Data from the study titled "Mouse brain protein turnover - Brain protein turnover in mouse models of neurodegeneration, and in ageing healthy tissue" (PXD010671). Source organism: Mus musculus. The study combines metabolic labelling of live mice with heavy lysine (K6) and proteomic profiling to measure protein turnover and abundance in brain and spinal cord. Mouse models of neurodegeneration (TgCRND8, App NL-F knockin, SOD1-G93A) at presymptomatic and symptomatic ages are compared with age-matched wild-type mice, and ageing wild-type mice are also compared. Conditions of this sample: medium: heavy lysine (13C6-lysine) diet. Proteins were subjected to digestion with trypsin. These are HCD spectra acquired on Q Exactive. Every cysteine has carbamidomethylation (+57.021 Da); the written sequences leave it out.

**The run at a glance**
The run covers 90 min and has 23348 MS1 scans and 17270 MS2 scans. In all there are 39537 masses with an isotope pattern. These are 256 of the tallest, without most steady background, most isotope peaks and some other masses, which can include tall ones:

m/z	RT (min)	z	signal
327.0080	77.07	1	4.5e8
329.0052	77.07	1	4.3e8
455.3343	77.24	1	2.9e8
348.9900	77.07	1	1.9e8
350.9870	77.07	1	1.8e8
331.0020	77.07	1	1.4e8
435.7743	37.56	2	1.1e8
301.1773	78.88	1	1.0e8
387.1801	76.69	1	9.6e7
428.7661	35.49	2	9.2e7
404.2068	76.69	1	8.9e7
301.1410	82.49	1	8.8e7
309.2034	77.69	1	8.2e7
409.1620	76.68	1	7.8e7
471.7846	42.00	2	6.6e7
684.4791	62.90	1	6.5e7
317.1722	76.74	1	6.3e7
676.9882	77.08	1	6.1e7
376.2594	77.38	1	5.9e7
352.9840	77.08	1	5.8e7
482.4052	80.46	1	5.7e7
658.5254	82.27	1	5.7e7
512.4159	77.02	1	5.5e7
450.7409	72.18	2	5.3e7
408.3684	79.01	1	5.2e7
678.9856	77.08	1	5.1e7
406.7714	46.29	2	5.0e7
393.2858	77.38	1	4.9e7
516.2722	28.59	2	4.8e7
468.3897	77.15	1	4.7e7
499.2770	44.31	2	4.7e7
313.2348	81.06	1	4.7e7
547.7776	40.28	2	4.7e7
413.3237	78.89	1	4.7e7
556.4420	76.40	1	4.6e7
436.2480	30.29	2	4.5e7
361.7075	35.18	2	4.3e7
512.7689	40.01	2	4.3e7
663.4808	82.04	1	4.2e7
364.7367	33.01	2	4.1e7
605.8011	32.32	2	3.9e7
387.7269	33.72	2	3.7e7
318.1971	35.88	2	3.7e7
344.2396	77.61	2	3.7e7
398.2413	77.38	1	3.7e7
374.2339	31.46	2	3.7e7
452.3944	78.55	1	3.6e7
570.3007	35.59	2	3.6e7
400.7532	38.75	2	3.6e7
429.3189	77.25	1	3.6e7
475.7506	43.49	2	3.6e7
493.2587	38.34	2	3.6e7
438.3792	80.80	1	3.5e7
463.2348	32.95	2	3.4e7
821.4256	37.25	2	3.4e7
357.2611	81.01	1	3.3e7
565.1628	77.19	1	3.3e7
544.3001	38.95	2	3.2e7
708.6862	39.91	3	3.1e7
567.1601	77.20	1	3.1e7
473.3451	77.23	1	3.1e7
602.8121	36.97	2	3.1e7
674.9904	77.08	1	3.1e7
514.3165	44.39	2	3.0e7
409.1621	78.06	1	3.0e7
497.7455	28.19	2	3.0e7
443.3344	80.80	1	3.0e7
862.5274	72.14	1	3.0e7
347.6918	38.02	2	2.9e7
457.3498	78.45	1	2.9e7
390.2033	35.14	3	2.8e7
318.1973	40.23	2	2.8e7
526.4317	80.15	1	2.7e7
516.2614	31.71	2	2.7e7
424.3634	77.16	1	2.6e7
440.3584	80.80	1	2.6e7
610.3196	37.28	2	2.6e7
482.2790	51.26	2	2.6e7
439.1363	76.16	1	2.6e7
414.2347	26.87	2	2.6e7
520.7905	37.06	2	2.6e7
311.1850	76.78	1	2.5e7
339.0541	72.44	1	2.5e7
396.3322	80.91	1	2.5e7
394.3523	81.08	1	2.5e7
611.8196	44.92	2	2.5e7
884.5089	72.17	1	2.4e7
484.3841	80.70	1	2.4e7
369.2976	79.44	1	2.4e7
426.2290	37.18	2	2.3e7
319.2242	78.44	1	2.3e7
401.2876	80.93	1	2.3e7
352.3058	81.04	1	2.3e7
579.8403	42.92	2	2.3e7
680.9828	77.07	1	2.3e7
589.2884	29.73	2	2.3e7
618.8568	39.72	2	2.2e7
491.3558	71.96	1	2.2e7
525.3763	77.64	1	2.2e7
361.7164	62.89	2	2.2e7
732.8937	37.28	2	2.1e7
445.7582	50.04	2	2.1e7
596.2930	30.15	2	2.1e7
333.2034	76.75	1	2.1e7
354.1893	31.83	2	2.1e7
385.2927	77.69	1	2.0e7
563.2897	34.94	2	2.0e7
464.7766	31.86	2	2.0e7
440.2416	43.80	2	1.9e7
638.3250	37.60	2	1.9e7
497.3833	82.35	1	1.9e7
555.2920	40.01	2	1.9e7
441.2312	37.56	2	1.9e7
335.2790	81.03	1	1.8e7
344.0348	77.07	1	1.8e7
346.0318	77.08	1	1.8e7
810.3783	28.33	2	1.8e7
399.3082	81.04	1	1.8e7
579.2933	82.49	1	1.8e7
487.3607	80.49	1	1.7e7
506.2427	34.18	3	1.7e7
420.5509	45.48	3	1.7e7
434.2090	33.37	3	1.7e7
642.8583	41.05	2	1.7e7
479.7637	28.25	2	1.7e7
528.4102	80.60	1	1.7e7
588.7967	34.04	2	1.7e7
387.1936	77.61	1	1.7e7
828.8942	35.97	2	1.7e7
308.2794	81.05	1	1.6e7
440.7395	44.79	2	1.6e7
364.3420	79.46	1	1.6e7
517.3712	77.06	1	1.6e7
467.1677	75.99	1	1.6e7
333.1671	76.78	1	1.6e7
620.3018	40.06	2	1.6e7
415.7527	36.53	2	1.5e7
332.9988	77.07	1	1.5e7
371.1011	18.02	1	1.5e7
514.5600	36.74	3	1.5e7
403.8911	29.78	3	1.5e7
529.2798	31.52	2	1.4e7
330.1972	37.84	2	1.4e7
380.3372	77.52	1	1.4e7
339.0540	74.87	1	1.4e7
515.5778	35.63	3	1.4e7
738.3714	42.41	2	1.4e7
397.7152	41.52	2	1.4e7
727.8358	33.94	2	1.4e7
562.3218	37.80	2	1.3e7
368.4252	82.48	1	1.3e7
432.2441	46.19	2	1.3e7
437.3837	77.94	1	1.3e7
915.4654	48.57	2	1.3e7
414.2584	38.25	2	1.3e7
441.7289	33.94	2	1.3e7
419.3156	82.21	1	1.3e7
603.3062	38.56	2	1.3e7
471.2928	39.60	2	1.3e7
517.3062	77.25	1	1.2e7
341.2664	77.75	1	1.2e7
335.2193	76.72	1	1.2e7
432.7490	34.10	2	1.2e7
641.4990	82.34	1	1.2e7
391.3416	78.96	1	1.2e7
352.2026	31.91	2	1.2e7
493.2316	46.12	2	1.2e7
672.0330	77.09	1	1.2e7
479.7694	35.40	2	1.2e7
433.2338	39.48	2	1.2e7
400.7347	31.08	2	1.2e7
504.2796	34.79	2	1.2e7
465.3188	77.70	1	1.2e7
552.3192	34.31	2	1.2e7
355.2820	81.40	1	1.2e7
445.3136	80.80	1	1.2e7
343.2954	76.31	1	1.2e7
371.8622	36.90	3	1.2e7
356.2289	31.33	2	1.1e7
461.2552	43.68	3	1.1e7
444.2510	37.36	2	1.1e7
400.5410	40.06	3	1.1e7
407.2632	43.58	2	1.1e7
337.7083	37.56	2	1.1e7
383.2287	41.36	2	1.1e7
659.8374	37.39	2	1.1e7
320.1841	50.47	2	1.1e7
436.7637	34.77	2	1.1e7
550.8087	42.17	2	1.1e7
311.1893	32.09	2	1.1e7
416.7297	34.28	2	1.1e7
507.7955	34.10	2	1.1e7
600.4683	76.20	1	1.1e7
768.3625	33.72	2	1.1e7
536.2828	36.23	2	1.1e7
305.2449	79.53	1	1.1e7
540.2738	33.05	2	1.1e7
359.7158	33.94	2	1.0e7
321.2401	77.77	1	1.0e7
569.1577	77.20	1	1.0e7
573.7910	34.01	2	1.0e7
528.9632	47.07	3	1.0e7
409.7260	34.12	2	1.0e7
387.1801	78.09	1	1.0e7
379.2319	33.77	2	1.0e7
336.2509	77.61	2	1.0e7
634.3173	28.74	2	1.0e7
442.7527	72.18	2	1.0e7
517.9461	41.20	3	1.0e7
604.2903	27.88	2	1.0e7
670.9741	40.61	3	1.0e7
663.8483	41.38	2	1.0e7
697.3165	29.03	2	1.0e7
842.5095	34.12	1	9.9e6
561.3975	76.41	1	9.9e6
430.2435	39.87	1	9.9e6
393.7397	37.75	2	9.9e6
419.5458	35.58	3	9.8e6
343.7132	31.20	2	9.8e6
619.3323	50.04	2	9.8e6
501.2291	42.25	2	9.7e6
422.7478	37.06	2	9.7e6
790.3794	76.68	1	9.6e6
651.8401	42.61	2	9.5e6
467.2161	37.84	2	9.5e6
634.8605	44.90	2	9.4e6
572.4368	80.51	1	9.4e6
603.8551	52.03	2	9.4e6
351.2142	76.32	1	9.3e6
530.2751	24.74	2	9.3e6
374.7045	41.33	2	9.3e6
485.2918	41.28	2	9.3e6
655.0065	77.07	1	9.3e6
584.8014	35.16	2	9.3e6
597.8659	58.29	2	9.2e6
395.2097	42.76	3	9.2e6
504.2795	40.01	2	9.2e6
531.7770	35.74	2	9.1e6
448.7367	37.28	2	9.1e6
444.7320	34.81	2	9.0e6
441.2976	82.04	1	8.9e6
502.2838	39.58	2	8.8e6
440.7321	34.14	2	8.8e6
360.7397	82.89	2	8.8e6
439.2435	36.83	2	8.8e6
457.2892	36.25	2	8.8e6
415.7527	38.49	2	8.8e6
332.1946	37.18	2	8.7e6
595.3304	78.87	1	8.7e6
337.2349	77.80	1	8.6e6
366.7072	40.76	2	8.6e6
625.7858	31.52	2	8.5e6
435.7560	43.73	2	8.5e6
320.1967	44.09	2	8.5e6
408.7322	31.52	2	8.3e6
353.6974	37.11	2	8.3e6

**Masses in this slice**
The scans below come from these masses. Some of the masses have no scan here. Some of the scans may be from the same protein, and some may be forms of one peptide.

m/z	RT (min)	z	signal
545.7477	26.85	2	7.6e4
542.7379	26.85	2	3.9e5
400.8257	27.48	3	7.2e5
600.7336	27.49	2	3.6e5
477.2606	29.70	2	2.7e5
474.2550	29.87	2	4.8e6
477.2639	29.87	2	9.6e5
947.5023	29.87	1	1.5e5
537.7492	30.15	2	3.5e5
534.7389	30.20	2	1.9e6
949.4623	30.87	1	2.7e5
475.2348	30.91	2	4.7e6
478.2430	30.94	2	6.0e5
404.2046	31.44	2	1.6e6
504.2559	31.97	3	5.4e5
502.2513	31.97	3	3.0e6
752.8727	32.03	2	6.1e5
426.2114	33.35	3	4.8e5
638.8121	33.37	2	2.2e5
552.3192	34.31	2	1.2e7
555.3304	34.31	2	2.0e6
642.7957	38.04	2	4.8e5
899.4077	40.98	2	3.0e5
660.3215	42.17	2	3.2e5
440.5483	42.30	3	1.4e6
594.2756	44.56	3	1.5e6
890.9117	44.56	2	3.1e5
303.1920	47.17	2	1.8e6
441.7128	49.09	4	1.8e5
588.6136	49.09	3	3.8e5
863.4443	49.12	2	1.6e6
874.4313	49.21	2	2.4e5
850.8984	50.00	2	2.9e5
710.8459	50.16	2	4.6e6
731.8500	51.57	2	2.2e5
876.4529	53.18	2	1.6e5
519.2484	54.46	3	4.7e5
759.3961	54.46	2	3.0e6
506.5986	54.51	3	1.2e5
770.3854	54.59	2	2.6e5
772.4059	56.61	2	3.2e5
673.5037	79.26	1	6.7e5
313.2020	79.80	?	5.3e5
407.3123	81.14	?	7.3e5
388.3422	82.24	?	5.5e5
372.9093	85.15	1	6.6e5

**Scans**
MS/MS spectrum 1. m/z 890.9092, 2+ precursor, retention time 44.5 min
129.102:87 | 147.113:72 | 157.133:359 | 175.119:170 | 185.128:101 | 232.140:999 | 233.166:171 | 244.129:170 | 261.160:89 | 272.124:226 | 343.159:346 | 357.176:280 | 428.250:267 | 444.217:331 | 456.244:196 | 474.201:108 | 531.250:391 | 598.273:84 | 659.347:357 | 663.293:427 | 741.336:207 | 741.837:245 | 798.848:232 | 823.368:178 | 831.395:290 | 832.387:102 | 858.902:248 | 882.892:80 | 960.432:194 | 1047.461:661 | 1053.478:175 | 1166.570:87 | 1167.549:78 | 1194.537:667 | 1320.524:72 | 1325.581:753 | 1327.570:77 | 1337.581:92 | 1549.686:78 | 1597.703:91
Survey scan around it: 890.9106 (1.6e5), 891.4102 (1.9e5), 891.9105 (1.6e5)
Rank 1: AIDGVMFSEGDKSPDGR
Reliability: 99%
Fragment annotation: y1 (175.119) | y2 (232.140) | y4 (444.217) | y5 (531.250) | y6 (659.347) | y8 (831.395) | y9 (960.432) | y10 (1047.461) | y11 (1194.537) | y12 (1325.581) | y12++ (663.293) | y14++ (741.336) | y15++ (798.848) | b2 (185.128) | b4 (357.176) | b5 (456.244) | b15 (1549.686) | a2 (157.133) | a5 (428.250) | int. DK (244.129) | int. DGV (272.124) | y14++ 13C (741.837)

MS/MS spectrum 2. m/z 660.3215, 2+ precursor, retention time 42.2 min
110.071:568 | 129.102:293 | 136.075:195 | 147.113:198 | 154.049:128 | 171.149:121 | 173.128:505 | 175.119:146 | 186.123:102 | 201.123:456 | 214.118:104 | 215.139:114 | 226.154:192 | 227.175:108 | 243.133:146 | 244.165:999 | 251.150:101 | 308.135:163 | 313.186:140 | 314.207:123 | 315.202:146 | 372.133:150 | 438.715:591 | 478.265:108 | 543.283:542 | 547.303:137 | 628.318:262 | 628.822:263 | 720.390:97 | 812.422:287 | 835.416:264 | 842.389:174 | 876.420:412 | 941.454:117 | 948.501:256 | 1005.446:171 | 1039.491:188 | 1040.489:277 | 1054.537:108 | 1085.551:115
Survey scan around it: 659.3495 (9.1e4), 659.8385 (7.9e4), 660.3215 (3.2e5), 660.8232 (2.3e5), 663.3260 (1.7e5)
Rank 1: SM[Oxidation]HLDIEYAPK
Reliability: 99%
Fragment annotation: y1 (147.113) | y2 (244.165) | y3 (315.202) | y4 (478.265) | y6 (720.390) | y7 (835.416) | y8 (948.501) | y9 (1085.551) | y9++ (543.283) | b3 (372.133) | y1-H2O (129.102) | y2-H2O (226.154) | b3-CH4SO (308.135) | precursor-CH4SO++ (628.318) | H immonium (110.071) | Y immonium (136.075) | precursor-CH4SO++ 13C (628.822)

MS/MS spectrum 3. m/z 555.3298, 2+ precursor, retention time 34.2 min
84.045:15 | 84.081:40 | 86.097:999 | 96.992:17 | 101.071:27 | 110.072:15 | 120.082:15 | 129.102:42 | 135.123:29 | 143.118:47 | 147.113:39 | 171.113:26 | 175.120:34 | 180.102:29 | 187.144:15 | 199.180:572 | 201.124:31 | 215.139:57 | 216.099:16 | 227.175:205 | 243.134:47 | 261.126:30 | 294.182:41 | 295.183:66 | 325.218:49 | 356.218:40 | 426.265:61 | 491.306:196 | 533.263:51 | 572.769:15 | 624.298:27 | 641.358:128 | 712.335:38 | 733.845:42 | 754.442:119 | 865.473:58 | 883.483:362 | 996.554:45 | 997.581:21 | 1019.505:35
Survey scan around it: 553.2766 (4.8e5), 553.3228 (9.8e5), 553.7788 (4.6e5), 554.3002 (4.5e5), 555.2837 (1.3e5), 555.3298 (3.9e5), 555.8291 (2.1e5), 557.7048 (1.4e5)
Rank 1: IIELSQTTAK[Label:13C(6)]
Reliability: 99%
Fragment annotation: y3 (325.218) | y4 (426.265) | y6 (641.358) | y7 (754.442) | y8 (883.483) | b2 (227.175) | b3 (356.218) | y1-H2O (135.123) | y8-H2O (865.473) | a2 (199.180) | int. LS (201.124) | int. IE-CO (215.139) | int. SQ (216.099) | int. IE (243.134) | E-H2O immonium (84.045) | L/I immonium (86.097) | Q immonium (101.071)

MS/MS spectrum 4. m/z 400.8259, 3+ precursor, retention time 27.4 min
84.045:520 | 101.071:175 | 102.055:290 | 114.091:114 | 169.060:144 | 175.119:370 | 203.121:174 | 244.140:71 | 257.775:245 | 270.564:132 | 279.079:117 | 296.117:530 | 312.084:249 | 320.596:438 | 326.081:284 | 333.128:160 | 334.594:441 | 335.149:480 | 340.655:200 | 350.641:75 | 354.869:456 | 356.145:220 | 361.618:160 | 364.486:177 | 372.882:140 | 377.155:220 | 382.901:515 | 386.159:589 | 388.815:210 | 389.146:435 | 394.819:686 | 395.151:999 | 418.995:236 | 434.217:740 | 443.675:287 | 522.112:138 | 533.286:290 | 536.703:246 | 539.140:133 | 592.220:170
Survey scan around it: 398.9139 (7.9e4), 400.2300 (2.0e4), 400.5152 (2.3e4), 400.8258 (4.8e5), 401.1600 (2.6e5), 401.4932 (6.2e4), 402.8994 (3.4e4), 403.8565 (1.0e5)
Rank 1: QGEDAEVVCR + a calcium ion in place of two protons (+37.947 Da) (site open)
Reliability: 90%
Fragment annotation: y1 (175.119) | y2 (335.149) | y3 (434.217) | y4 (533.286) | y5++ (350.641) | y6++ (386.159) | y7++ (443.675) | y7+++ (296.117) | y9++ (536.703) | y6-H2O++ (377.155) | b2-NH3 (169.060) | a1 (101.071) | precursor-H2O+++ (394.819) | precursor-NH3+++ (395.151) | E-H2O immonium (84.045) | E immonium (102.055)

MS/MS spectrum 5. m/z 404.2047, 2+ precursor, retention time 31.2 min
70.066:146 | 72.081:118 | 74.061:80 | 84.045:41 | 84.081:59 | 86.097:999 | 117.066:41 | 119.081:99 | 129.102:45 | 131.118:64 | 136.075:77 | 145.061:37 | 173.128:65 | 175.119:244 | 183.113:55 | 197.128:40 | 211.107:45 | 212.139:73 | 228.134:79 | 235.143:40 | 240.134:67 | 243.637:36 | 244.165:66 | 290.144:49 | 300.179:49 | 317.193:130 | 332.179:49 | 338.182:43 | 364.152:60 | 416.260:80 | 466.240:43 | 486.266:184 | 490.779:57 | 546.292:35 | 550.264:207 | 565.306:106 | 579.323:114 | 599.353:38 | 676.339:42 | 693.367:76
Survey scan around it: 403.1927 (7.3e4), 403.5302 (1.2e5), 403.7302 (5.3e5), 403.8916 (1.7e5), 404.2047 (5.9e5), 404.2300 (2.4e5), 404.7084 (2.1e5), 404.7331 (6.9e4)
Rank 1: GSIM[Oxidation]LDR
Reliability: 60%
Fragment annotation: y1 (175.119) | y2 (290.144) | y4 (550.264) | y5++ (332.179) | b2 (145.061) | y4-CH4SO (486.266) | y5-CH4SO (599.353) | y5-CH4SO++ (300.179) | b3-H2O (240.134) | a2 (117.066) | L/I immonium (86.097)

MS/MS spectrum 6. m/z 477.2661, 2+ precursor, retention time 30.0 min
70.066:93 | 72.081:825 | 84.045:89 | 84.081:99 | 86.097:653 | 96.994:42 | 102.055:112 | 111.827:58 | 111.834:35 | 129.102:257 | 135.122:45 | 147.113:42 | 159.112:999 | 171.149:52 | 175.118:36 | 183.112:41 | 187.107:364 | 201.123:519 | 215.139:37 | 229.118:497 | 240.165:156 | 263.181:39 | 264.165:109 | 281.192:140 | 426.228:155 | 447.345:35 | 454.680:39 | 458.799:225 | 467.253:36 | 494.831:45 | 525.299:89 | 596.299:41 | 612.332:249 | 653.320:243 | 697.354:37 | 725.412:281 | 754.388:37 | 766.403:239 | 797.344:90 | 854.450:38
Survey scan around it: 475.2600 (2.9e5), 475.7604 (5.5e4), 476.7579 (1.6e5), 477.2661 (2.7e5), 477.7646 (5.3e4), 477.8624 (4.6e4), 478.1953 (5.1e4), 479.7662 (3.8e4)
Rank 1: VELSVGESK[Label:13C(6)]
Reliability: 99%
Fragment annotation: y2 (240.165) | y4 (426.228) | y5 (525.299) | y6 (612.332) | y7 (725.412) | y8 (854.450) | b2 (229.118) | y1-H2O (135.122) | a2 (201.123) | int. SV-CO (159.112) | int. SV (187.107) | V immonium (72.081) | E-H2O immonium (84.045) | L/I immonium (86.097) | E immonium (102.055)

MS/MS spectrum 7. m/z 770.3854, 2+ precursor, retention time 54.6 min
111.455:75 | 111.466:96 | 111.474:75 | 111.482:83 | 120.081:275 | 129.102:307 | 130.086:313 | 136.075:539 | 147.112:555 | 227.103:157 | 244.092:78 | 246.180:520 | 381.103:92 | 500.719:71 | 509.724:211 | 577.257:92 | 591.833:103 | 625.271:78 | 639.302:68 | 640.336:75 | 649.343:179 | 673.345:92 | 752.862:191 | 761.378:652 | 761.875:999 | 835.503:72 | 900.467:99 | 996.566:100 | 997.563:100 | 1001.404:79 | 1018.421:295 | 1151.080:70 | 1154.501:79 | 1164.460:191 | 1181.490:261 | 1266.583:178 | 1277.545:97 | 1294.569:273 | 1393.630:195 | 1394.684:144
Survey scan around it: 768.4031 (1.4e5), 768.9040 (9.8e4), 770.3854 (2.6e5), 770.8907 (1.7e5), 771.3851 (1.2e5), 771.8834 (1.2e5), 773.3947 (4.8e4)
Rank 1: QDDGGAPILEYIVK, carrying a sodium ion in place of a proton (+21.982 Da) at an undetermined site
Reliability: 40%
Fragment annotation: y1 (147.112) | y2 (246.180) | y5 (673.345) | y8 (996.566) | b2 (244.092) | b10 (1018.421) | b11 (1181.490) | b12 (1294.569) | b13 (1393.630) | y1-H2O (129.102) | y1-NH3 (130.086) | y12-NH3++ (640.336) | y13-NH3 (1394.684) | b10-NH3 (1001.404) | b11-NH3 (1164.460) | b12-NH3 (1277.545) | a12 (1266.583) | precursor-H2O++ (761.378) | precursor-NH3++ (761.875) | Y immonium (136.075) | y8 13C (997.563)

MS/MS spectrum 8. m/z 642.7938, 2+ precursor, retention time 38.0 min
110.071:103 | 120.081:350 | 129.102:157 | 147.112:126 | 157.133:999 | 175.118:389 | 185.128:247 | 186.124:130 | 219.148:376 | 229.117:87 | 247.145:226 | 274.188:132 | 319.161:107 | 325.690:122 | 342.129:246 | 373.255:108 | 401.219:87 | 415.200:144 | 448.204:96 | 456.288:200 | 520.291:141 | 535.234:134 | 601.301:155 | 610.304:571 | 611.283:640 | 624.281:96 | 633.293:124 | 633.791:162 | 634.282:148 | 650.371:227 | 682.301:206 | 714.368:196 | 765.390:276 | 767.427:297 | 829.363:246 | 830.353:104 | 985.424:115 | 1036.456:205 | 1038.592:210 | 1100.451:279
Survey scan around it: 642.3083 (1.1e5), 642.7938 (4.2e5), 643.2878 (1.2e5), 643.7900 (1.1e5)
Rank 1: AIDGVM[Oxidation]FSEGDK
Reliability: 99%
Fragment annotation: y1 (147.112) | y3 (319.161) | y4 (448.204) | y5 (535.234) | y6 (682.301) | y9 (985.424) | y10 (1100.451) | b2 (185.128) | y1-H2O (129.102) | y10-CH4SO (1036.456) | a2 (157.133) | precursor-H2O++ (633.791) | precursor-NH3++ (634.282) | F immonium (120.081)

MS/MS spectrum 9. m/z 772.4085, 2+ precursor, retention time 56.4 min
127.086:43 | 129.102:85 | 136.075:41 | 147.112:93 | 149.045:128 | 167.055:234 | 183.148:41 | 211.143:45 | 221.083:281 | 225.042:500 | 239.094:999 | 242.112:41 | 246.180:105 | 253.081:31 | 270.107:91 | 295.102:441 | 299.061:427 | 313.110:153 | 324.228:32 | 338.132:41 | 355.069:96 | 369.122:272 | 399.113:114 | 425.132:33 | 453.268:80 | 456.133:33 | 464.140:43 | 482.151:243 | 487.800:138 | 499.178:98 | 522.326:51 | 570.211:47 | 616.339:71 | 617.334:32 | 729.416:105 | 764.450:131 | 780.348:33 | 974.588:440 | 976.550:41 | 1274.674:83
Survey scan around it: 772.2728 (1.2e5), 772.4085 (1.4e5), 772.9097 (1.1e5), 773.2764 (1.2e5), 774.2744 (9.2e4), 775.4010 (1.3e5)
Rank 1: [Delta:H(2)C(2)]-QDDGGAPILEYIVK
Reliability: 85%
Fragment annotation: y1 (147.112) | y2 (246.180) | y4 (522.326) | y6 (764.450) | y8 (974.588) | y8++ (487.800) | b2 (270.107) | b5 (499.178) | b6 (570.211) | b8 (780.348) | y1-H2O (129.102) | b2-NH3 (253.081) | b4-NH3 (425.132) | b5-NH3 (482.151) | a1 (127.086) | a2 (242.112) | int. PIL (324.228) | int. PILE (453.268) | int. PILEYI (729.416) | Y immonium (136.075)

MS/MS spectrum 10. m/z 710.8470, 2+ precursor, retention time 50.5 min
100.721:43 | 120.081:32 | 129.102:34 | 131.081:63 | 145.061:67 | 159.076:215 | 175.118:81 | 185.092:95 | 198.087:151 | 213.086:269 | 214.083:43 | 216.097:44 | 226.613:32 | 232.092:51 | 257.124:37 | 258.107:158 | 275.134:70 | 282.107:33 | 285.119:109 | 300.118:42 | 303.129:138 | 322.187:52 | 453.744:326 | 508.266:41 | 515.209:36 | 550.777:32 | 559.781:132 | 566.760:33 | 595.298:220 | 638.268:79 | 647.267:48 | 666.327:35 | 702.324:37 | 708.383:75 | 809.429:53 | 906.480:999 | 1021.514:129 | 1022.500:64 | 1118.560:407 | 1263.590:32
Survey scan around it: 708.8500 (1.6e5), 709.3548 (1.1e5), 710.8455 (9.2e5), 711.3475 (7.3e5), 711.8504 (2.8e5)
Rank 1: ASGSPDPTISWFR
Reliability: 99%
Fragment annotation: y1 (175.118) | y2 (322.187) | y3 (508.266) | y4 (595.298) | y5 (708.383) | y6 (809.429) | y7 (906.480) | y7++ (453.744) | y8 (1021.514) | y9 (1118.560) | y9++ (559.781) | b2 (159.076) | b3 (216.097) | b4 (303.129) | b6 (515.209) | y9-H2O++ (550.777) | y12-H2O++ (666.327) | b3-H2O (198.087) | b4-H2O (285.119) | a2 (131.081) | a4 (275.134) | int. SG (145.061) | int. SP (185.092) | int. PD (213.086) | int. SGS-H2O (214.083) | int. SGS (232.092) | int. SPD-H2O (282.107) | int. SPD (300.118) | F immonium (120.081)

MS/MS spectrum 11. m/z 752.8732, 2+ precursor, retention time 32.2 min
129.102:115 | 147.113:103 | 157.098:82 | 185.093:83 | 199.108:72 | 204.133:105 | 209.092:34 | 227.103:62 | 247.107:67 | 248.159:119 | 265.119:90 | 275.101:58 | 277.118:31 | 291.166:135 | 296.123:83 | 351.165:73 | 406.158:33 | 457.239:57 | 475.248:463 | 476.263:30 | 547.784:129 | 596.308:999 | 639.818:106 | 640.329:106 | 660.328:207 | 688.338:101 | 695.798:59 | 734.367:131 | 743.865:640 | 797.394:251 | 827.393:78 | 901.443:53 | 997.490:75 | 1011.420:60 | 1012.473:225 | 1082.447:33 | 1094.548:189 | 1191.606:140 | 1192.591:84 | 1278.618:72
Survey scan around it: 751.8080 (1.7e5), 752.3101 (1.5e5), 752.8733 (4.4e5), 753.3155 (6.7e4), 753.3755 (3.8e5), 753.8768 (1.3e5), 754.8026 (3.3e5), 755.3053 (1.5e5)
Rank 1: EPSPPSIHGQPSSGK
Reliability: 99%
Fragment annotation: y1 (147.113) | y2 (204.133) | y3 (291.166) | y5 (475.248) | y7 (660.328) | y8 (797.394) | y10 (997.490) | y11 (1094.548) | y11++ (547.784) | y12 (1191.606) | y12++ (596.308) | y13++ (639.818) | b2 (227.103) | y1-H2O (129.102) | y5-H2O (457.239) | b2-H2O (209.092) | b3-H2O (296.123) | b8-H2O (827.393) | b10-H2O (1012.473) | a2 (199.108) | precursor-H2O++ (743.865) | int. PS-CO (157.098) | int. PS (185.093)

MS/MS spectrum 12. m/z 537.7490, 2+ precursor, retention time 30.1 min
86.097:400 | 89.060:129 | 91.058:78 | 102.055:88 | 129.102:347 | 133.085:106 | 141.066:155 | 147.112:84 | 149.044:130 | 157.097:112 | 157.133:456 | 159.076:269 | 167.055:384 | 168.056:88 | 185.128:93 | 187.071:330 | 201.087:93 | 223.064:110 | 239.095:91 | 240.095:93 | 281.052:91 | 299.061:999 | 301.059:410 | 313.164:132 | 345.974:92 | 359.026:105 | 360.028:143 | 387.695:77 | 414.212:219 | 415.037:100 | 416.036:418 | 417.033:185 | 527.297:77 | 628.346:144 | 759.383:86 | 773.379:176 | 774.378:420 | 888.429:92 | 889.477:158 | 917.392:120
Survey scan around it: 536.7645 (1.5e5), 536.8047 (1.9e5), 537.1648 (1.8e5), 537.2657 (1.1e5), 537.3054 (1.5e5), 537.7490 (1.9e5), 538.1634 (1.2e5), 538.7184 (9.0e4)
Rank 1: GEEMTLTCK[Label:13C(6)]
Reliability: 99%
Fragment annotation: y2 (313.164) | y3 (414.212) | y4 (527.297) | y5 (628.346) | y6 (759.383) | y7 (888.429) | b2 (187.071) | a2 (159.076) | L/I immonium (86.097) | E immonium (102.055)

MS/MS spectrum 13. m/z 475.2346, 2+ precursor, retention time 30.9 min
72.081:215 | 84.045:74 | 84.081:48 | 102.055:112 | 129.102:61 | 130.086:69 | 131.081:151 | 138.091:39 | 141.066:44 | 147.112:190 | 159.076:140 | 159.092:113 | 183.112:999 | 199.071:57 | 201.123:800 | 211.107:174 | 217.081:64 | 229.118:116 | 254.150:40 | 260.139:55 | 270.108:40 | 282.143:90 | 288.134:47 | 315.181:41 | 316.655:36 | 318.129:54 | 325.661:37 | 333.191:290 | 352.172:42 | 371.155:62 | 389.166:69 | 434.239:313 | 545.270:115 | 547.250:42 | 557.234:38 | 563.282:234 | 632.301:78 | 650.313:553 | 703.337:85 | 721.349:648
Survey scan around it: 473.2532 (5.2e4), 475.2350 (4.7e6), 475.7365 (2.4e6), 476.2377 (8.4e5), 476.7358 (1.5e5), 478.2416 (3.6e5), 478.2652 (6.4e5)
Rank 1: EVASETWK
Reliability: 99%
Fragment annotation: y1 (147.112) | y2 (333.191) | y3 (434.239) | y4 (563.282) | y4++ (282.143) | y5 (650.313) | y5++ (325.661) | y6 (721.349) | b2 (229.118) | y1-H2O (129.102) | y1-NH3 (130.086) | y2-H2O (315.181) | y4-H2O (545.270) | y5-H2O (632.301) | y5-H2O++ (316.655) | y6-H2O (703.337) | y6-H2O++ (352.172) | b2-H2O (211.107) | a1 (102.055) | a2 (201.123) | int. AS-CO (131.081) | int. AS-H2O (141.066) | int. AS (159.076) | int. SE-H2O (199.071) | int. SE (217.081) | int. TW-CO (260.139) | int. TW (288.134) | int. SET (318.129) | int. ASET (389.166) | V immonium (72.081) | E-H2O immonium (84.045) | K-NH3 immonium (84.081) | W immonium (159.092)

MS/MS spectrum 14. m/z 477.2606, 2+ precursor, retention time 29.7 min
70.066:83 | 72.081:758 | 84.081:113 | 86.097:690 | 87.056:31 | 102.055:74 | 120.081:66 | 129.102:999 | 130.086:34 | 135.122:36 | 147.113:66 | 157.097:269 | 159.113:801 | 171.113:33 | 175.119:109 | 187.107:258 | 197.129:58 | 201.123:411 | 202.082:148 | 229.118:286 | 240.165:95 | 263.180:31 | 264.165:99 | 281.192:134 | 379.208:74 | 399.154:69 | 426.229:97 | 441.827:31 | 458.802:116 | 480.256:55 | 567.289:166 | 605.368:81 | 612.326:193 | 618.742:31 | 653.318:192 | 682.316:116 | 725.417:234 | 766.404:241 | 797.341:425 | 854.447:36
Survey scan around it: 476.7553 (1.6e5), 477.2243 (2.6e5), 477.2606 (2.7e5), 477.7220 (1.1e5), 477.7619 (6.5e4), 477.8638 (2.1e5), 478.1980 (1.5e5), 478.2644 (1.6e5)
Same precursor as scan 6 and at about the same time. The peaks in common include scan 6's b2, y2, y4, y6, y7 and y8.
Rank 1: VELSVGESK[Label:13C(6)]
Reliability: 65%
Fragment annotation: y2 (240.165) | y4 (426.229) | y6 (612.326) | y7 (725.417) | y8 (854.447) | b2 (229.118) | y1-H2O (135.122) | a2 (201.123) | V immonium (72.081) | L/I immonium (86.097) | E immonium (102.055)

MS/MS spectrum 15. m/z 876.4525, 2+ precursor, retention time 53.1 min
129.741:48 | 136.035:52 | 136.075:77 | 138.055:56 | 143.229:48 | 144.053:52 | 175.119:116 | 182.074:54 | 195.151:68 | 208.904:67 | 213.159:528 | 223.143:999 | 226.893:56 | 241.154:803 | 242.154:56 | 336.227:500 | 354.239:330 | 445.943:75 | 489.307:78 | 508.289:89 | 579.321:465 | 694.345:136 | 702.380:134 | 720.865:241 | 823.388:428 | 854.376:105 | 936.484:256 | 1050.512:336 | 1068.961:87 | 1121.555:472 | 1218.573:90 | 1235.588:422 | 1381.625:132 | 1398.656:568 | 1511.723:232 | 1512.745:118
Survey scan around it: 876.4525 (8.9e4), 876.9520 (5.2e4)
Rank 1: [Delta:H(2)C(2)]-LTIYNANIEDAGIYR
Reliability: 85%
Fragment annotation: y1 (175.119) | y4 (508.289) | y5 (579.321) | y6 (694.345) | y7 (823.388) | y8 (936.484) | y9 (1050.512) | y10 (1121.555) | y11 (1235.588) | y12 (1398.656) | y13 (1511.723) | b2 (241.154) | b3 (354.239) | b6 (702.380) | y11-NH3 (1218.573) | y12-NH3 (1381.625) | b2-H2O (223.143) | b3-H2O (336.227) | a2 (213.159) | Y immonium (136.075)

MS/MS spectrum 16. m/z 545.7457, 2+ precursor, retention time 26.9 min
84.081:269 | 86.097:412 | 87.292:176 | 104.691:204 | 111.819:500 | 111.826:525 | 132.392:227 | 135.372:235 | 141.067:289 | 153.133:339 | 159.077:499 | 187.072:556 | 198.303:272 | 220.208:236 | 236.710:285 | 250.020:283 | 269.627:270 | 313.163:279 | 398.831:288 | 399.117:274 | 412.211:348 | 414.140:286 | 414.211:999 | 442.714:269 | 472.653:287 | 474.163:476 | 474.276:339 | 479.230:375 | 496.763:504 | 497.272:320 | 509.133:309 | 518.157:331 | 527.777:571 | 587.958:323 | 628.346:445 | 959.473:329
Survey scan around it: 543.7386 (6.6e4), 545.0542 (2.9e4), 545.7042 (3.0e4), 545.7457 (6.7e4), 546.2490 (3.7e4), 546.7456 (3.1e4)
Relative to scan 12, the neutral mass is about 15.99 Da heavier. Recurring here: scan 12's b2, y2, y3 and y5.
Rank 1: GEEM[Oxidation]TLTCK[Label:13C(6)]
Reliability: 99%
Fragment annotation: y1 (153.133) | y2 (313.163) | y3 (414.211) | y5 (628.346) | b2 (187.072) | a2 (159.077) | L/I immonium (86.097)

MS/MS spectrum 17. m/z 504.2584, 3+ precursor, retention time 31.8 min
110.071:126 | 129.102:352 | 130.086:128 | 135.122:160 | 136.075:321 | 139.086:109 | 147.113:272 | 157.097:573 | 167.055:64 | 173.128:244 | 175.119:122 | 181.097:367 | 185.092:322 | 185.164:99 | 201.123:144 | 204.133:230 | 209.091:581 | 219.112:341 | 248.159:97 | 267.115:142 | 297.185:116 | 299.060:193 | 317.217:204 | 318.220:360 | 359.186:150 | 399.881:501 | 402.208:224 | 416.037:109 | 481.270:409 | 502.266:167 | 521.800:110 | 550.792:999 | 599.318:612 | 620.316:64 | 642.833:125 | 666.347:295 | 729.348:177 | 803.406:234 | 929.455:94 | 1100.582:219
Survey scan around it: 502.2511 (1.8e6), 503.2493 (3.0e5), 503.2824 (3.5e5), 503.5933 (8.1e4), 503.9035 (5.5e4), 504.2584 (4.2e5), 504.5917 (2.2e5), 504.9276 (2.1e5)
Against scan 11, the neutral mass is about 6.02 Da heavier. Shifted by that mass: that scan's y3 to 297.185, y5 to 481.270, y7 to 666.347, y8 to 803.406, y11 to 1100.582.
Rank 1: EPSPPSIHGQPSSGK[Label:13C(6)]
Reliability: 99%
Fragment annotation: y3 (297.185) | y5 (481.270) | y7 (666.347) | y8 (803.406) | y8++ (402.208) | y10++ (502.266) | y11 (1100.582) | y11++ (550.792) | y12++ (599.318) | y12+++ (399.881) | y13++ (642.833) | y1-H2O (135.122) | b2-H2O (209.091) | int. PS-CO (157.097) | int. SI-CO (173.128) | int. PS (185.092) | int. SI (201.123) | int. PSIHGQ (620.316) | H immonium (110.071)

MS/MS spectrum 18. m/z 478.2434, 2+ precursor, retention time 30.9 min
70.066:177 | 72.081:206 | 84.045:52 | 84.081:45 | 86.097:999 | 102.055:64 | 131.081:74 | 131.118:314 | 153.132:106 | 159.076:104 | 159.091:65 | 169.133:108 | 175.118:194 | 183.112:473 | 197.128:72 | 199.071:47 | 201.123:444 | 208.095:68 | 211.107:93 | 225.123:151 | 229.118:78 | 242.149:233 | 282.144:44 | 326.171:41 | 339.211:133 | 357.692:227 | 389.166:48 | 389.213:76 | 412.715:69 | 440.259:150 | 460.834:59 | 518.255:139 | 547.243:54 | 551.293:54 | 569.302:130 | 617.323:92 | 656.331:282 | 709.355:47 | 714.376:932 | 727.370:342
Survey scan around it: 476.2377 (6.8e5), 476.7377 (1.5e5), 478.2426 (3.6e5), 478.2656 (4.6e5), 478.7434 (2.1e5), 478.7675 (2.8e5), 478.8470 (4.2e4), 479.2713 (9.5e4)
Relative to scan 13, the neutral mass is about 6.02 Da heavier. The peaks in common include scan 13's b2. Shifted by that mass: scan 13's y1 to 153.132, y2 to 339.211, y3 to 440.259, y4 to 569.302, y5 to 656.331.
Rank 1: EVASETWK[Label:13C(6)]
Reliability: 99%
Fragment annotation: y1 (153.132) | y2 (339.211) | y3 (440.259) | y4 (569.302) | y5 (656.331) | y6 (727.370) | b2 (229.118) | y4-H2O (551.293) | y6-H2O (709.355) | b2-H2O (211.107) | b3-H2O (282.144) | a1 (102.055) | a2 (201.123) | int. ASET (389.166) | V immonium (72.081) | E-H2O immonium (84.045) | W immonium (159.091)

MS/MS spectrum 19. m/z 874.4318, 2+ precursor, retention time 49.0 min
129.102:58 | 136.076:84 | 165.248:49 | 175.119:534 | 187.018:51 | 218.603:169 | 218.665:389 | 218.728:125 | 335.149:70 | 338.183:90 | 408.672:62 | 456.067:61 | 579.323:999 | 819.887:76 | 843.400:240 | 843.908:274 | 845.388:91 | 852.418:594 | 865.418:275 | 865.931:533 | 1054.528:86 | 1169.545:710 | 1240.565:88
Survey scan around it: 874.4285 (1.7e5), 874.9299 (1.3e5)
Rank 1: none found

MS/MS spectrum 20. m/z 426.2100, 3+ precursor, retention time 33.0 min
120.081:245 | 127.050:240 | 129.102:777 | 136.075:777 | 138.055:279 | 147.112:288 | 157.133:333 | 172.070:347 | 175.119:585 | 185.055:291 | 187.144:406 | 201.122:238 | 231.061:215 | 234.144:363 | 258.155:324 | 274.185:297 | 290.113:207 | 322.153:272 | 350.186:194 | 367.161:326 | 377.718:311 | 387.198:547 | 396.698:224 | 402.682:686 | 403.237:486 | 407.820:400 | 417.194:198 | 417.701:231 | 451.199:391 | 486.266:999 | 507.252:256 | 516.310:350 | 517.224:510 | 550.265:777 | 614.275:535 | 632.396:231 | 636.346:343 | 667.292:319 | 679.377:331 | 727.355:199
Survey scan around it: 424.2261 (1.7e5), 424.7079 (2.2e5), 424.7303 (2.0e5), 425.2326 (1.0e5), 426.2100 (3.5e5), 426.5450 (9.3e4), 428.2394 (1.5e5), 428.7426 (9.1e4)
Rank 1: DGSKEPIVEM[Oxidation]R
Reliability: 99%
Fragment annotation: y1 (175.119) | y2 (322.153) | y3 (451.199) | y4 (550.265) | b5 (517.224) | b6 (614.275) | b7 (727.355) | y2-CH4SO (258.155) | y3-CH4SO (387.198) | y4-CH4SO (486.266)

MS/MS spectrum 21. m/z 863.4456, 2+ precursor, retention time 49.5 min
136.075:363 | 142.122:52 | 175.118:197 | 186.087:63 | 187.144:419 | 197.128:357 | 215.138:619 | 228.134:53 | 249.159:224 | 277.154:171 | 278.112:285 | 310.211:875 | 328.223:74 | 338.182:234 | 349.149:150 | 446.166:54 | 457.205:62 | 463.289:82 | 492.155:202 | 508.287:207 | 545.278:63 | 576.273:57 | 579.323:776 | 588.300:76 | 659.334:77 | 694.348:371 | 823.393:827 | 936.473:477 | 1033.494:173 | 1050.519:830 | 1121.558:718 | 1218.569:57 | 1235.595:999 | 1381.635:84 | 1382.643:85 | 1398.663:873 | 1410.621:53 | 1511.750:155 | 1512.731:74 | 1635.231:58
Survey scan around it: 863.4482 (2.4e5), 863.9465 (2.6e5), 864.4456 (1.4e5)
Against scan 15, the neutral mass is about 26.01 Da lighter. The peaks in common include that scan's y6, y7, y8, y9, y10, y11, y12 and y13. Shifted by that mass: that scan's b2 to 215.138, b3 to 328.223.
Rank 1: LTIYNANIEDAGIYR
Reliability: 99%
Fragment annotation: y1 (175.118) | y2 (338.182) | y4 (508.287) | y5 (579.323) | y6 (694.348) | y7 (823.393) | y8 (936.473) | y9 (1050.519) | y10 (1121.558) | y11 (1235.595) | y12 (1398.663) | y13 (1511.750) | b2 (215.138) | b3 (328.223) | y9-NH3 (1033.494) | y11-NH3 (1218.569) | y12-NH3 (1381.635) | b2-H2O (197.128) | b3-H2O (310.211) | b5-NH3 (588.300) | b6-NH3 (659.334) | a2 (187.144) | int. NA (186.087) | int. NI (228.134) | int. IY-CO (249.159) | int. IY (277.154) | int. YN (278.112) | int. YNA (349.149) | Y immonium (136.075) | y12-NH3 13C (1382.643)

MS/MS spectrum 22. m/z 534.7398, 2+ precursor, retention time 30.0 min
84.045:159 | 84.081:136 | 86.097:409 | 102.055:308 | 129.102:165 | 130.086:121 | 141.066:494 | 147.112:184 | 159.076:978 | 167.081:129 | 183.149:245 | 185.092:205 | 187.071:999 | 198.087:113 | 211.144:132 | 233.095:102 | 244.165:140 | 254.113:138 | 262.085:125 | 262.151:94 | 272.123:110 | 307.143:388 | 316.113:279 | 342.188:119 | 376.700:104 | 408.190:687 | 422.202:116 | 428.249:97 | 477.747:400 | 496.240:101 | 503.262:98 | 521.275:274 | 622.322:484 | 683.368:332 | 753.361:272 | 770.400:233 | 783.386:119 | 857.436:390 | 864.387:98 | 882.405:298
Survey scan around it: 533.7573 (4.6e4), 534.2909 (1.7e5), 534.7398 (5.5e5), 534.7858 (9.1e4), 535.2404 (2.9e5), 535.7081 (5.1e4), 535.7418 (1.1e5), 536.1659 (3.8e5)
Compared with scan 12, this peptide measures about 6.02 Da lighter. Recurring here: that scan's b2. Shifted by that mass: scan 12's y2 to 307.143, y3 to 408.190, y4 to 521.275, y5 to 622.322, y6 to 753.361.
Rank 1: GEEMTLTCK
Reliability: 99%
Fragment annotation: y1 (147.112) | y2 (307.143) | y3 (408.190) | y4 (521.275) | y5 (622.322) | y6 (753.361) | y7 (882.405) | b2 (187.071) | b3 (316.113) | y1-H2O (129.102) | y1-NH3 (130.086) | y4-H2O (503.262) | y7-H2O (864.387) | a2 (159.076) | int. MT (233.095) | int. TC (262.085) | E-H2O immonium (84.045) | K-NH3 immonium (84.081) | L/I immonium (86.097) | E immonium (102.055)

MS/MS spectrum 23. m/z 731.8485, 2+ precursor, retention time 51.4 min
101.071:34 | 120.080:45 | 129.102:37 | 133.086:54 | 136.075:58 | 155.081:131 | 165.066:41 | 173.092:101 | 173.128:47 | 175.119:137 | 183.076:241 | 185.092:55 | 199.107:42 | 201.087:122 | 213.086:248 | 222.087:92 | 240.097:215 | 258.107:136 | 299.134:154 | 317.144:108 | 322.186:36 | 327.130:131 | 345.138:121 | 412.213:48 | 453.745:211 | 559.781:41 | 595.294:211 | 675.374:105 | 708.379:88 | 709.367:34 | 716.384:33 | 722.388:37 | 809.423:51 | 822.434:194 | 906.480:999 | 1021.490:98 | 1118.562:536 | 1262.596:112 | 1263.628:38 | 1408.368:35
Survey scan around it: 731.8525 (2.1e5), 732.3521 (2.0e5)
Compared with scan 10, this peptide measures about 42.00 Da heavier. The peaks in common include that scan's y2, y4, y5, y6, y7, y7++, y9 and y9++. Shifted by that mass: scan 10's b3 to 258.107, b4 to 345.138.
Rank 1: [Acetyl]-ASGSPDPTISWFR
Reliability: 85%
Fragment annotation: y1 (175.119) | y2 (322.186) | y4 (595.294) | y5 (708.379) | y6 (809.423) | y7 (906.480) | y7++ (453.745) | y9 (1118.562) | y9++ (559.781) | y11 (1262.596) | b2 (201.087) | b3 (258.107) | b4 (345.138) | b2-H2O (183.076) | b3-H2O (240.097) | b4-H2O (327.130) | a2 (173.092) | a4 (317.144) | int. SP (185.092) | int. PT (199.107) | int. PD (213.086) | F immonium (120.080)

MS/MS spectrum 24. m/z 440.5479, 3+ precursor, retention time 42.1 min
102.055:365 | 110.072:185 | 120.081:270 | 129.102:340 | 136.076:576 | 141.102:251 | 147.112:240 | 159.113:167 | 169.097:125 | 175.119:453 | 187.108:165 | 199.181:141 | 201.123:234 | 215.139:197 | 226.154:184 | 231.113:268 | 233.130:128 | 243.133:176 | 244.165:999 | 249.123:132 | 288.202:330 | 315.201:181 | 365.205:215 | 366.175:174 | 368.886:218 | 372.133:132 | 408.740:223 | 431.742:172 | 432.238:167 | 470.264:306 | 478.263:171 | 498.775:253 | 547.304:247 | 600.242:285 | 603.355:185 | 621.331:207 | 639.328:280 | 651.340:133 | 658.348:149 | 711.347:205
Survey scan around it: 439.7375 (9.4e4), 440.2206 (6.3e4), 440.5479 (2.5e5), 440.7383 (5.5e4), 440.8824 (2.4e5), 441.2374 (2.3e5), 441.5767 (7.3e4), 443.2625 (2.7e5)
Same neutral mass as scan 2, at another charge and at about the same time. Recurring here: scan 2's b3, y1, y2, y3 and y4.
Rank 1: SM[Oxidation]HLDIEYAPK
Reliability: 99%
Fragment annotation: y1 (147.112) | y2 (244.165) | y3 (315.201) | y4 (478.263) | b3 (372.133) | b5 (600.242) | y1-H2O (129.102) | y2-H2O (226.154) | int. HLD (366.175) | E immonium (102.055) | H immonium (110.072) | Y immonium (136.076)

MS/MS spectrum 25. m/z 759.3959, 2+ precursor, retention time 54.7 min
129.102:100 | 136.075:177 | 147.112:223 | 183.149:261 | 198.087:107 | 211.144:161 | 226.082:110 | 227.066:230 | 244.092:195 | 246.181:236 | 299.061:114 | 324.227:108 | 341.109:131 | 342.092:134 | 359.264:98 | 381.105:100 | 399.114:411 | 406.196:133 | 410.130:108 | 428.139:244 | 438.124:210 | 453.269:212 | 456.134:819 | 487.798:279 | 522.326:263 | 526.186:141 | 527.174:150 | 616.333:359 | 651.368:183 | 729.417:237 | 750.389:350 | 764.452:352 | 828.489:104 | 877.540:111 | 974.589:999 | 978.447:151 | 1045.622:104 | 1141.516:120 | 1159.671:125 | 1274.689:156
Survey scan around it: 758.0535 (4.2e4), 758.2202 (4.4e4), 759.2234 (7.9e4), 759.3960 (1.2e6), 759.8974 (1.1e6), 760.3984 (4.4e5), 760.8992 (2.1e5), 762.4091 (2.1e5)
Relative to scan 9, this peptide measures about 26.03 Da lighter. Shared peaks include scan 9's y1, y2, y4, y6, y8 and y8++.
Rank 1: QDDGGAPILEYIVK
Reliability: 99%
Fragment annotation: y1 (147.112) | y2 (246.181) | y3 (359.264) | y4 (522.326) | y5 (651.368) | y6 (764.452) | y7 (877.540) | y8 (974.589) | y8++ (487.798) | y9 (1045.622) | y11 (1159.671) | y12 (1274.689) | b2 (244.092) | y1-H2O (129.102) | b2-H2O (226.082) | b2-NH3 (227.066) | b3-H2O (341.109) | b3-NH3 (342.092) | b4-NH3 (399.114) | b5-NH3 (456.134) | b6-H2O (526.186) | b6-NH3 (527.174) | b10-H2O (978.447) | b11-H2O (1141.516) | precursor-H2O++ (750.389) | int. PI-CO (183.149) | int. PI (211.144) | int. PIL (324.227) | int. LEY (406.196) | int. PILE (453.269) | int. PILEY (616.333) | int. PILEYI (729.417) | Y immonium (136.075)

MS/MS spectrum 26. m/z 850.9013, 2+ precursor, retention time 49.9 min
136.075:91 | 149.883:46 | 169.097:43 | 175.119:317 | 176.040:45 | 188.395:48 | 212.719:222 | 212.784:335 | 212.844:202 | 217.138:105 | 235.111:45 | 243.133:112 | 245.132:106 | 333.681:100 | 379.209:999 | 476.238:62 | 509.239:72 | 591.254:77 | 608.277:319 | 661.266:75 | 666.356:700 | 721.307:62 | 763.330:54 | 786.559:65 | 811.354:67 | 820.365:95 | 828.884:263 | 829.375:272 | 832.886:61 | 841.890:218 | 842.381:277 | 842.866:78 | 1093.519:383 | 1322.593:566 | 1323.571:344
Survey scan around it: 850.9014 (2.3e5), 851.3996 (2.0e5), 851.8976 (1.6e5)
Rank 1: unassigned

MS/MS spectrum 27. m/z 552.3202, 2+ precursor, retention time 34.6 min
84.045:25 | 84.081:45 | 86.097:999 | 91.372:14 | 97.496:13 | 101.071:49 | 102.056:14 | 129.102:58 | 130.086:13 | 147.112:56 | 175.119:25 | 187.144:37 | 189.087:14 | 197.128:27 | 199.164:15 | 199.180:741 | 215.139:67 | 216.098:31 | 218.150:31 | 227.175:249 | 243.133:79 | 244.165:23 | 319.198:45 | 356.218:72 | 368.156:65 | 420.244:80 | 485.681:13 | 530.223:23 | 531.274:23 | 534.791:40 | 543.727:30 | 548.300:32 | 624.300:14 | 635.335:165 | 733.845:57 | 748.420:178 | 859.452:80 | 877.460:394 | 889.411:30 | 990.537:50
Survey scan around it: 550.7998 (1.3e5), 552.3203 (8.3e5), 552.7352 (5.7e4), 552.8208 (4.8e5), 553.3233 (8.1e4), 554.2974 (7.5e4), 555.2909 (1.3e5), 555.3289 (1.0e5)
Compared with scan 3, this peptide measures about 6.02 Da lighter. Recurring here: scan 3's b2 and b3. Moved by the same mass: scan 3's y3 to 319.198, y4 to 420.244, y6 to 635.335, y7 to 748.420, y8 to 877.460.
Rank 1: IIELSQTTAK
Reliability: 99%
Fragment annotation: y1 (147.112) | y2 (218.150) | y3 (319.198) | y4 (420.244) | y5 (548.300) | y6 (635.335) | y7 (748.420) | y8 (877.460) | y9 (990.537) | b2 (227.175) | b3 (356.218) | y1-H2O (129.102) | y1-NH3 (130.086) | y5-NH3 (531.274) | y8-H2O (859.452) | a2 (199.180) | int. IE-CO (215.139) | int. SQ (216.098) | int. IE (243.133) | E-H2O immonium (84.045) | K-NH3 immonium (84.081) | L/I immonium (86.097) | Q immonium (101.071) | E immonium (102.056)

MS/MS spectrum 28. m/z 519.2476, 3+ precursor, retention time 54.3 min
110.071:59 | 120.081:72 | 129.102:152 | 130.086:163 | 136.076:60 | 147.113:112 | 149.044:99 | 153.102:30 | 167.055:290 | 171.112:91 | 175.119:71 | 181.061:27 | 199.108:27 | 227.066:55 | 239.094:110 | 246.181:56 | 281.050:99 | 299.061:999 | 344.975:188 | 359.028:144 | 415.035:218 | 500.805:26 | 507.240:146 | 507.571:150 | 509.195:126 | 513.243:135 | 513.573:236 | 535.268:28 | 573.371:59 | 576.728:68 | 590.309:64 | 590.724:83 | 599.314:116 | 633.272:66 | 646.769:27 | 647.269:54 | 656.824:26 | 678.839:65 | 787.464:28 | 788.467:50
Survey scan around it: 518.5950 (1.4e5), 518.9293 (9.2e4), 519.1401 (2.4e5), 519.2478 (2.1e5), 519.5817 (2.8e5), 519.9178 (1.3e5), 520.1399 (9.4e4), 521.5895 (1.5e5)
Rank 1: QDDGGAPILEYIVK + a calcium ion in place of two protons (+37.947 Da) (site open)
Reliability: 40%
Fragment annotation: y1 (147.113) | y2 (246.181) | y11++ (599.314) | y12++ (656.824) | y1-H2O (129.102) | y1-NH3 (130.086) | y11-H2O++ (590.309) | b2-NH3 (227.066) | precursor-H2O+++ (513.243) | precursor-NH3+++ (513.573) | Y immonium (136.076)

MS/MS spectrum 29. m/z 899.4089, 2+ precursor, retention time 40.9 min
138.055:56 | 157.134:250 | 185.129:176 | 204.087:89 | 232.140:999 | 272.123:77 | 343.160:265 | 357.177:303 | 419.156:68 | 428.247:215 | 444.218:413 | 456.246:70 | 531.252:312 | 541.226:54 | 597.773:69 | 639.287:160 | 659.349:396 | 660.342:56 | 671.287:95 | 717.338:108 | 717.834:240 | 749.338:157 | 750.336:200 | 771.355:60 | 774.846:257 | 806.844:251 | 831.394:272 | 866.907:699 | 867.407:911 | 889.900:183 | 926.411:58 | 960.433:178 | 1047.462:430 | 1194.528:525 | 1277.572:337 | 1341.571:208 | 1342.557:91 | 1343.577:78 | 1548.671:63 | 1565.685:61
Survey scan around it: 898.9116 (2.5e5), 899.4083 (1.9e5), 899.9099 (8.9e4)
Rank 1: AIDGVM[Oxidation]FSEGDKSPDGR with an M+1 precursor
Reliability: 99%
Fragment annotation: y2 (232.140) | y4 (444.218) | y5 (531.252) | y6 (659.349) | y8 (831.394) | y9 (960.433) | y10 (1047.462) | y11 (1194.528) | y11++ (597.773) | y12 (1341.571) | y12++ (671.287) | y14++ (749.338) | y15++ (806.844) | b2 (185.129) | b4 (357.177) | b5 (456.246) | b7 (750.336) | b15 (1565.685) | y12-CH4SO (1277.572) | y12-CH4SO++ (639.287) | y14-CH4SO++ (717.338) | y15-CH4SO++ (774.846) | b15-NH3 (1548.671) | a2 (157.134) | a5 (428.247) | precursor-CH4SO++ (866.907) | precursor-H2O++ (889.900) | int. DGV (272.123) | int. DGVM[Oxidation] (419.156) | y14-CH4SO++ 13C (717.834) | precursor-CH4SO++ 13C (867.407)

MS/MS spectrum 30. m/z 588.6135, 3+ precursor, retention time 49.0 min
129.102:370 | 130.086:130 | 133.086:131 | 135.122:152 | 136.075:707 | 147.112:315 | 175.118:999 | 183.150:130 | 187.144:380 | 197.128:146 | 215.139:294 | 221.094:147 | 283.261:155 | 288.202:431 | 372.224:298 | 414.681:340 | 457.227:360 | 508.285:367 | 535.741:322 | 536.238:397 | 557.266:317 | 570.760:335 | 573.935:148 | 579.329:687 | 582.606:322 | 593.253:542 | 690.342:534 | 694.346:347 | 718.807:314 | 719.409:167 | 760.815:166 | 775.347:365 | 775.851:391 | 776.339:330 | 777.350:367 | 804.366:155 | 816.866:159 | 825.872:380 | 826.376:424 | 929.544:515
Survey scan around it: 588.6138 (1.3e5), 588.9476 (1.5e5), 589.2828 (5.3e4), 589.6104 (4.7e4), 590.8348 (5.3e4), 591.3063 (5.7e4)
Against scan 21, this peptide measures about 37.94 Da heavier. Recurring here: that scan's b2, y1, y4, y5 and y6.
Rank 1: LTIYNANIEDAGIYR with a calcium ion in place of two protons (+37.947 Da); the site is not settled
Reliability: 90%
Fragment annotation: y1 (175.118) | y4 (508.285) | y5 (579.329) | y6 (694.346) | y12++ (718.807) | y13++ (775.347) | y14++ (825.872) | b2 (215.139) | y14-H2O++ (816.866) | b2-H2O (197.128) | a2 (187.144) | precursor-H2O+++ (582.606) | Y immonium (136.075) | y13++ 13C (775.851) | y14++ 13C (826.376)

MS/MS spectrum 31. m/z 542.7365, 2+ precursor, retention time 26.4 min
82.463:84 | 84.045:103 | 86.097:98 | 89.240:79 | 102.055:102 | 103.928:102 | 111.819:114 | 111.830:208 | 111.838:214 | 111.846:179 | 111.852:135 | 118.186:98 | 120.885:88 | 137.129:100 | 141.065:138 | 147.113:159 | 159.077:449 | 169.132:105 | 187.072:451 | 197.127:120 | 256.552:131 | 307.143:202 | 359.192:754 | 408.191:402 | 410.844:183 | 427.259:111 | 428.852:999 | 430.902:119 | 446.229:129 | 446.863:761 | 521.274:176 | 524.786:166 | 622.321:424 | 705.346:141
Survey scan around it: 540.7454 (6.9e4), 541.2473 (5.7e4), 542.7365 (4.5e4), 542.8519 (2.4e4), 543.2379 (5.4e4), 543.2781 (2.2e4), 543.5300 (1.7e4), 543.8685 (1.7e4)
Relative to scan 16, the neutral mass is about 6.02 Da lighter. Recurring here: scan 16's b2. Moved by the same mass: scan 16's y1 to 147.113, y2 to 307.143, y3 to 408.191, y5 to 622.321.
Rank 1: GEEM[Oxidation]TLTCK
Reliability: 99%
Fragment annotation: y1 (147.113) | y2 (307.143) | y3 (408.191) | y4 (521.274) | y5 (622.321) | b2 (187.072) | a2 (159.077) | E-H2O immonium (84.045) | L/I immonium (86.097) | E immonium (102.055)

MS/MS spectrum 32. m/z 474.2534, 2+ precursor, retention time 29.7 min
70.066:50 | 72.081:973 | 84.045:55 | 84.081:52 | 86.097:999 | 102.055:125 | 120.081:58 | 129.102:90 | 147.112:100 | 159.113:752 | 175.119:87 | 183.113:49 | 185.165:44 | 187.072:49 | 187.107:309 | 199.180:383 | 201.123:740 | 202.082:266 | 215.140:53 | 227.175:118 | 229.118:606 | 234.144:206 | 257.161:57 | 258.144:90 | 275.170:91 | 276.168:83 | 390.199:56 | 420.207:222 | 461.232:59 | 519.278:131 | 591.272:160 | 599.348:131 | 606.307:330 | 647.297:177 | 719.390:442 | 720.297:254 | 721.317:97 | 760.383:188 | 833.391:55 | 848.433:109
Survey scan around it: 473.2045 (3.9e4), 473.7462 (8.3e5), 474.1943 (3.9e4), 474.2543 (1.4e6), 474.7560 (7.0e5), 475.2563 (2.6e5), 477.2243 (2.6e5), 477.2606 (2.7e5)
Compared with scan 6, the neutral mass is about 6.03 Da lighter. Shared peaks include scan 6's b2. Shifted by that mass: scan 6's y2 to 234.144, y4 to 420.207, y5 to 519.278, y6 to 606.307, y7 to 719.390.
Rank 1: VELSVGESK
Reliability: 99%
Fragment annotation: y1 (147.112) | y2 (234.144) | y4 (420.207) | y5 (519.278) | y6 (606.307) | y7 (719.390) | y8 (848.433) | b2 (229.118) | y1-H2O (129.102) | a2 (201.123) | int. SV-CO (159.113) | int. GE (187.072) | int. SV (187.107) | V immonium (72.081) | E-H2O immonium (84.045) | K-NH3 immonium (84.081) | L/I immonium (86.097) | E immonium (102.055)

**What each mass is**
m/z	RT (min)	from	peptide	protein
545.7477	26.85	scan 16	GEEM[Oxidation]TLTCK[Label:13C(6)]	Ncam2
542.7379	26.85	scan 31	GEEM[Oxidation]TLTCK	Ncam2
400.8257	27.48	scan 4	QGEDAEVVCR, carrying a calcium ion in place of two protons (+37.947 Da) at an undetermined site	Ncam2
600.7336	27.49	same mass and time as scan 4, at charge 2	QGEDAEVVCR with a calcium ion in place of two protons (+37.947 Da) (unlocalised)	Ncam2
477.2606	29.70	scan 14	VELSVGESK[Label:13C(6)] (uncertain)	Ncam2, if the peptide is right
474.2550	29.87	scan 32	VELSVGESK	Ncam2
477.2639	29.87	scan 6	VELSVGESK[Label:13C(6)]	Ncam2
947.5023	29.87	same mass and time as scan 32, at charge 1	VELSVGESK	Ncam2
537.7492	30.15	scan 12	GEEMTLTCK[Label:13C(6)]	Ncam2
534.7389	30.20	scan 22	GEEMTLTCK	Ncam2
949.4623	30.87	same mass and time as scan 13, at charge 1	EVASETWK	Ncam2
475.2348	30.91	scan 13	EVASETWK	Ncam2
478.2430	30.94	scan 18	EVASETWK[Label:13C(6)]	Ncam2
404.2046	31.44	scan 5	GSIM[Oxidation]LDR (uncertain)	Slc4a4, if the peptide is right
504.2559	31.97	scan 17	EPSPPSIHGQPSSGK[Label:13C(6)]	Ncam2
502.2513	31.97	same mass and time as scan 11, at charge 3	EPSPPSIHGQPSSGK	Ncam2
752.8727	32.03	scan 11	EPSPPSIHGQPSSGK	Ncam2
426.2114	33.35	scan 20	DGSKEPIVEM[Oxidation]R	Ncam2
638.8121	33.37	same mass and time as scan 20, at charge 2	DGSKEPIVEM[Oxidation]R	Ncam2
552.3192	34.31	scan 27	IIELSQTTAK	Ncam2
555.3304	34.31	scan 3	IIELSQTTAK[Label:13C(6)]	Ncam2
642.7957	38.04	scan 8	AIDGVM[Oxidation]FSEGDK	Ncam2
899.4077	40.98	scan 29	AIDGVM[Oxidation]FSEGDKSPDGR with an M+1 precursor	Ncam2
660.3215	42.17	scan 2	SM[Oxidation]HLDIEYAPK	Ncam2
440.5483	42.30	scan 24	SM[Oxidation]HLDIEYAPK	Ncam2
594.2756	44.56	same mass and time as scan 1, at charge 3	AIDGVMFSEGDKSPDGR	Ncam2
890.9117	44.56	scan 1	AIDGVMFSEGDKSPDGR	Ncam2
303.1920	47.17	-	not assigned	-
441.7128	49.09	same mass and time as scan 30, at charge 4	LTIYNANIEDAGIYR + a calcium ion in place of two protons (+37.947 Da) (site open)	Ncam2
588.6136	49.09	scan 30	LTIYNANIEDAGIYR with a calcium ion in place of two protons (+37.947 Da) (unlocalised)	Ncam2
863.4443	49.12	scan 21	LTIYNANIEDAGIYR	Ncam2
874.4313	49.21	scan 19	not assigned	-
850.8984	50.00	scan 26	not assigned	-
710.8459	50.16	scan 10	ASGSPDPTISWFR	Ncam2
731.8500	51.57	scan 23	[Acetyl]-ASGSPDPTISWFR	Ncam2
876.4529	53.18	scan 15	[Delta:H(2)C(2)]-LTIYNANIEDAGIYR	Ncam2
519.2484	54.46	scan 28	QDDGGAPILEYIVK with a calcium ion in place of two protons (+37.947 Da); the site is not settled (only a guess)	Ncam2, if the peptide is right
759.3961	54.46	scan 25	QDDGGAPILEYIVK	Ncam2
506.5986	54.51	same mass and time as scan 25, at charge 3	QDDGGAPILEYIVK	Ncam2
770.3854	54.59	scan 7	QDDGGAPILEYIVK plus a sodium ion in place of a proton (+21.982 Da), site not determined (only a guess)	Ncam2, if the peptide is right
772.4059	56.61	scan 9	[Delta:H(2)C(2)]-QDDGGAPILEYIVK	Ncam2
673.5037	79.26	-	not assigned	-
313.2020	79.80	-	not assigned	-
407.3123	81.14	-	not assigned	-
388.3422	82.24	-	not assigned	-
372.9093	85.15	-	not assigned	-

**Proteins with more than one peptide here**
- Scans 1, 2, 3, 4, 6, 8, 9, 10, 11, 12, 13, 15, 16, 17, 18, 20, 21, 22, 23, 24, 25, 27, 29, 30, 31 and 32: 13 peptides of Neural cell adhesion molecule 2 (Ncam2, O35136). These scans cover residues 30-38, 78-92, 128-137, 225-246, 337-353, 392-402, 504-513, 536-543, 593-607, 616-629 and 763-773 of its 837 residues. Scans 7, 14 and 28 may belong here too.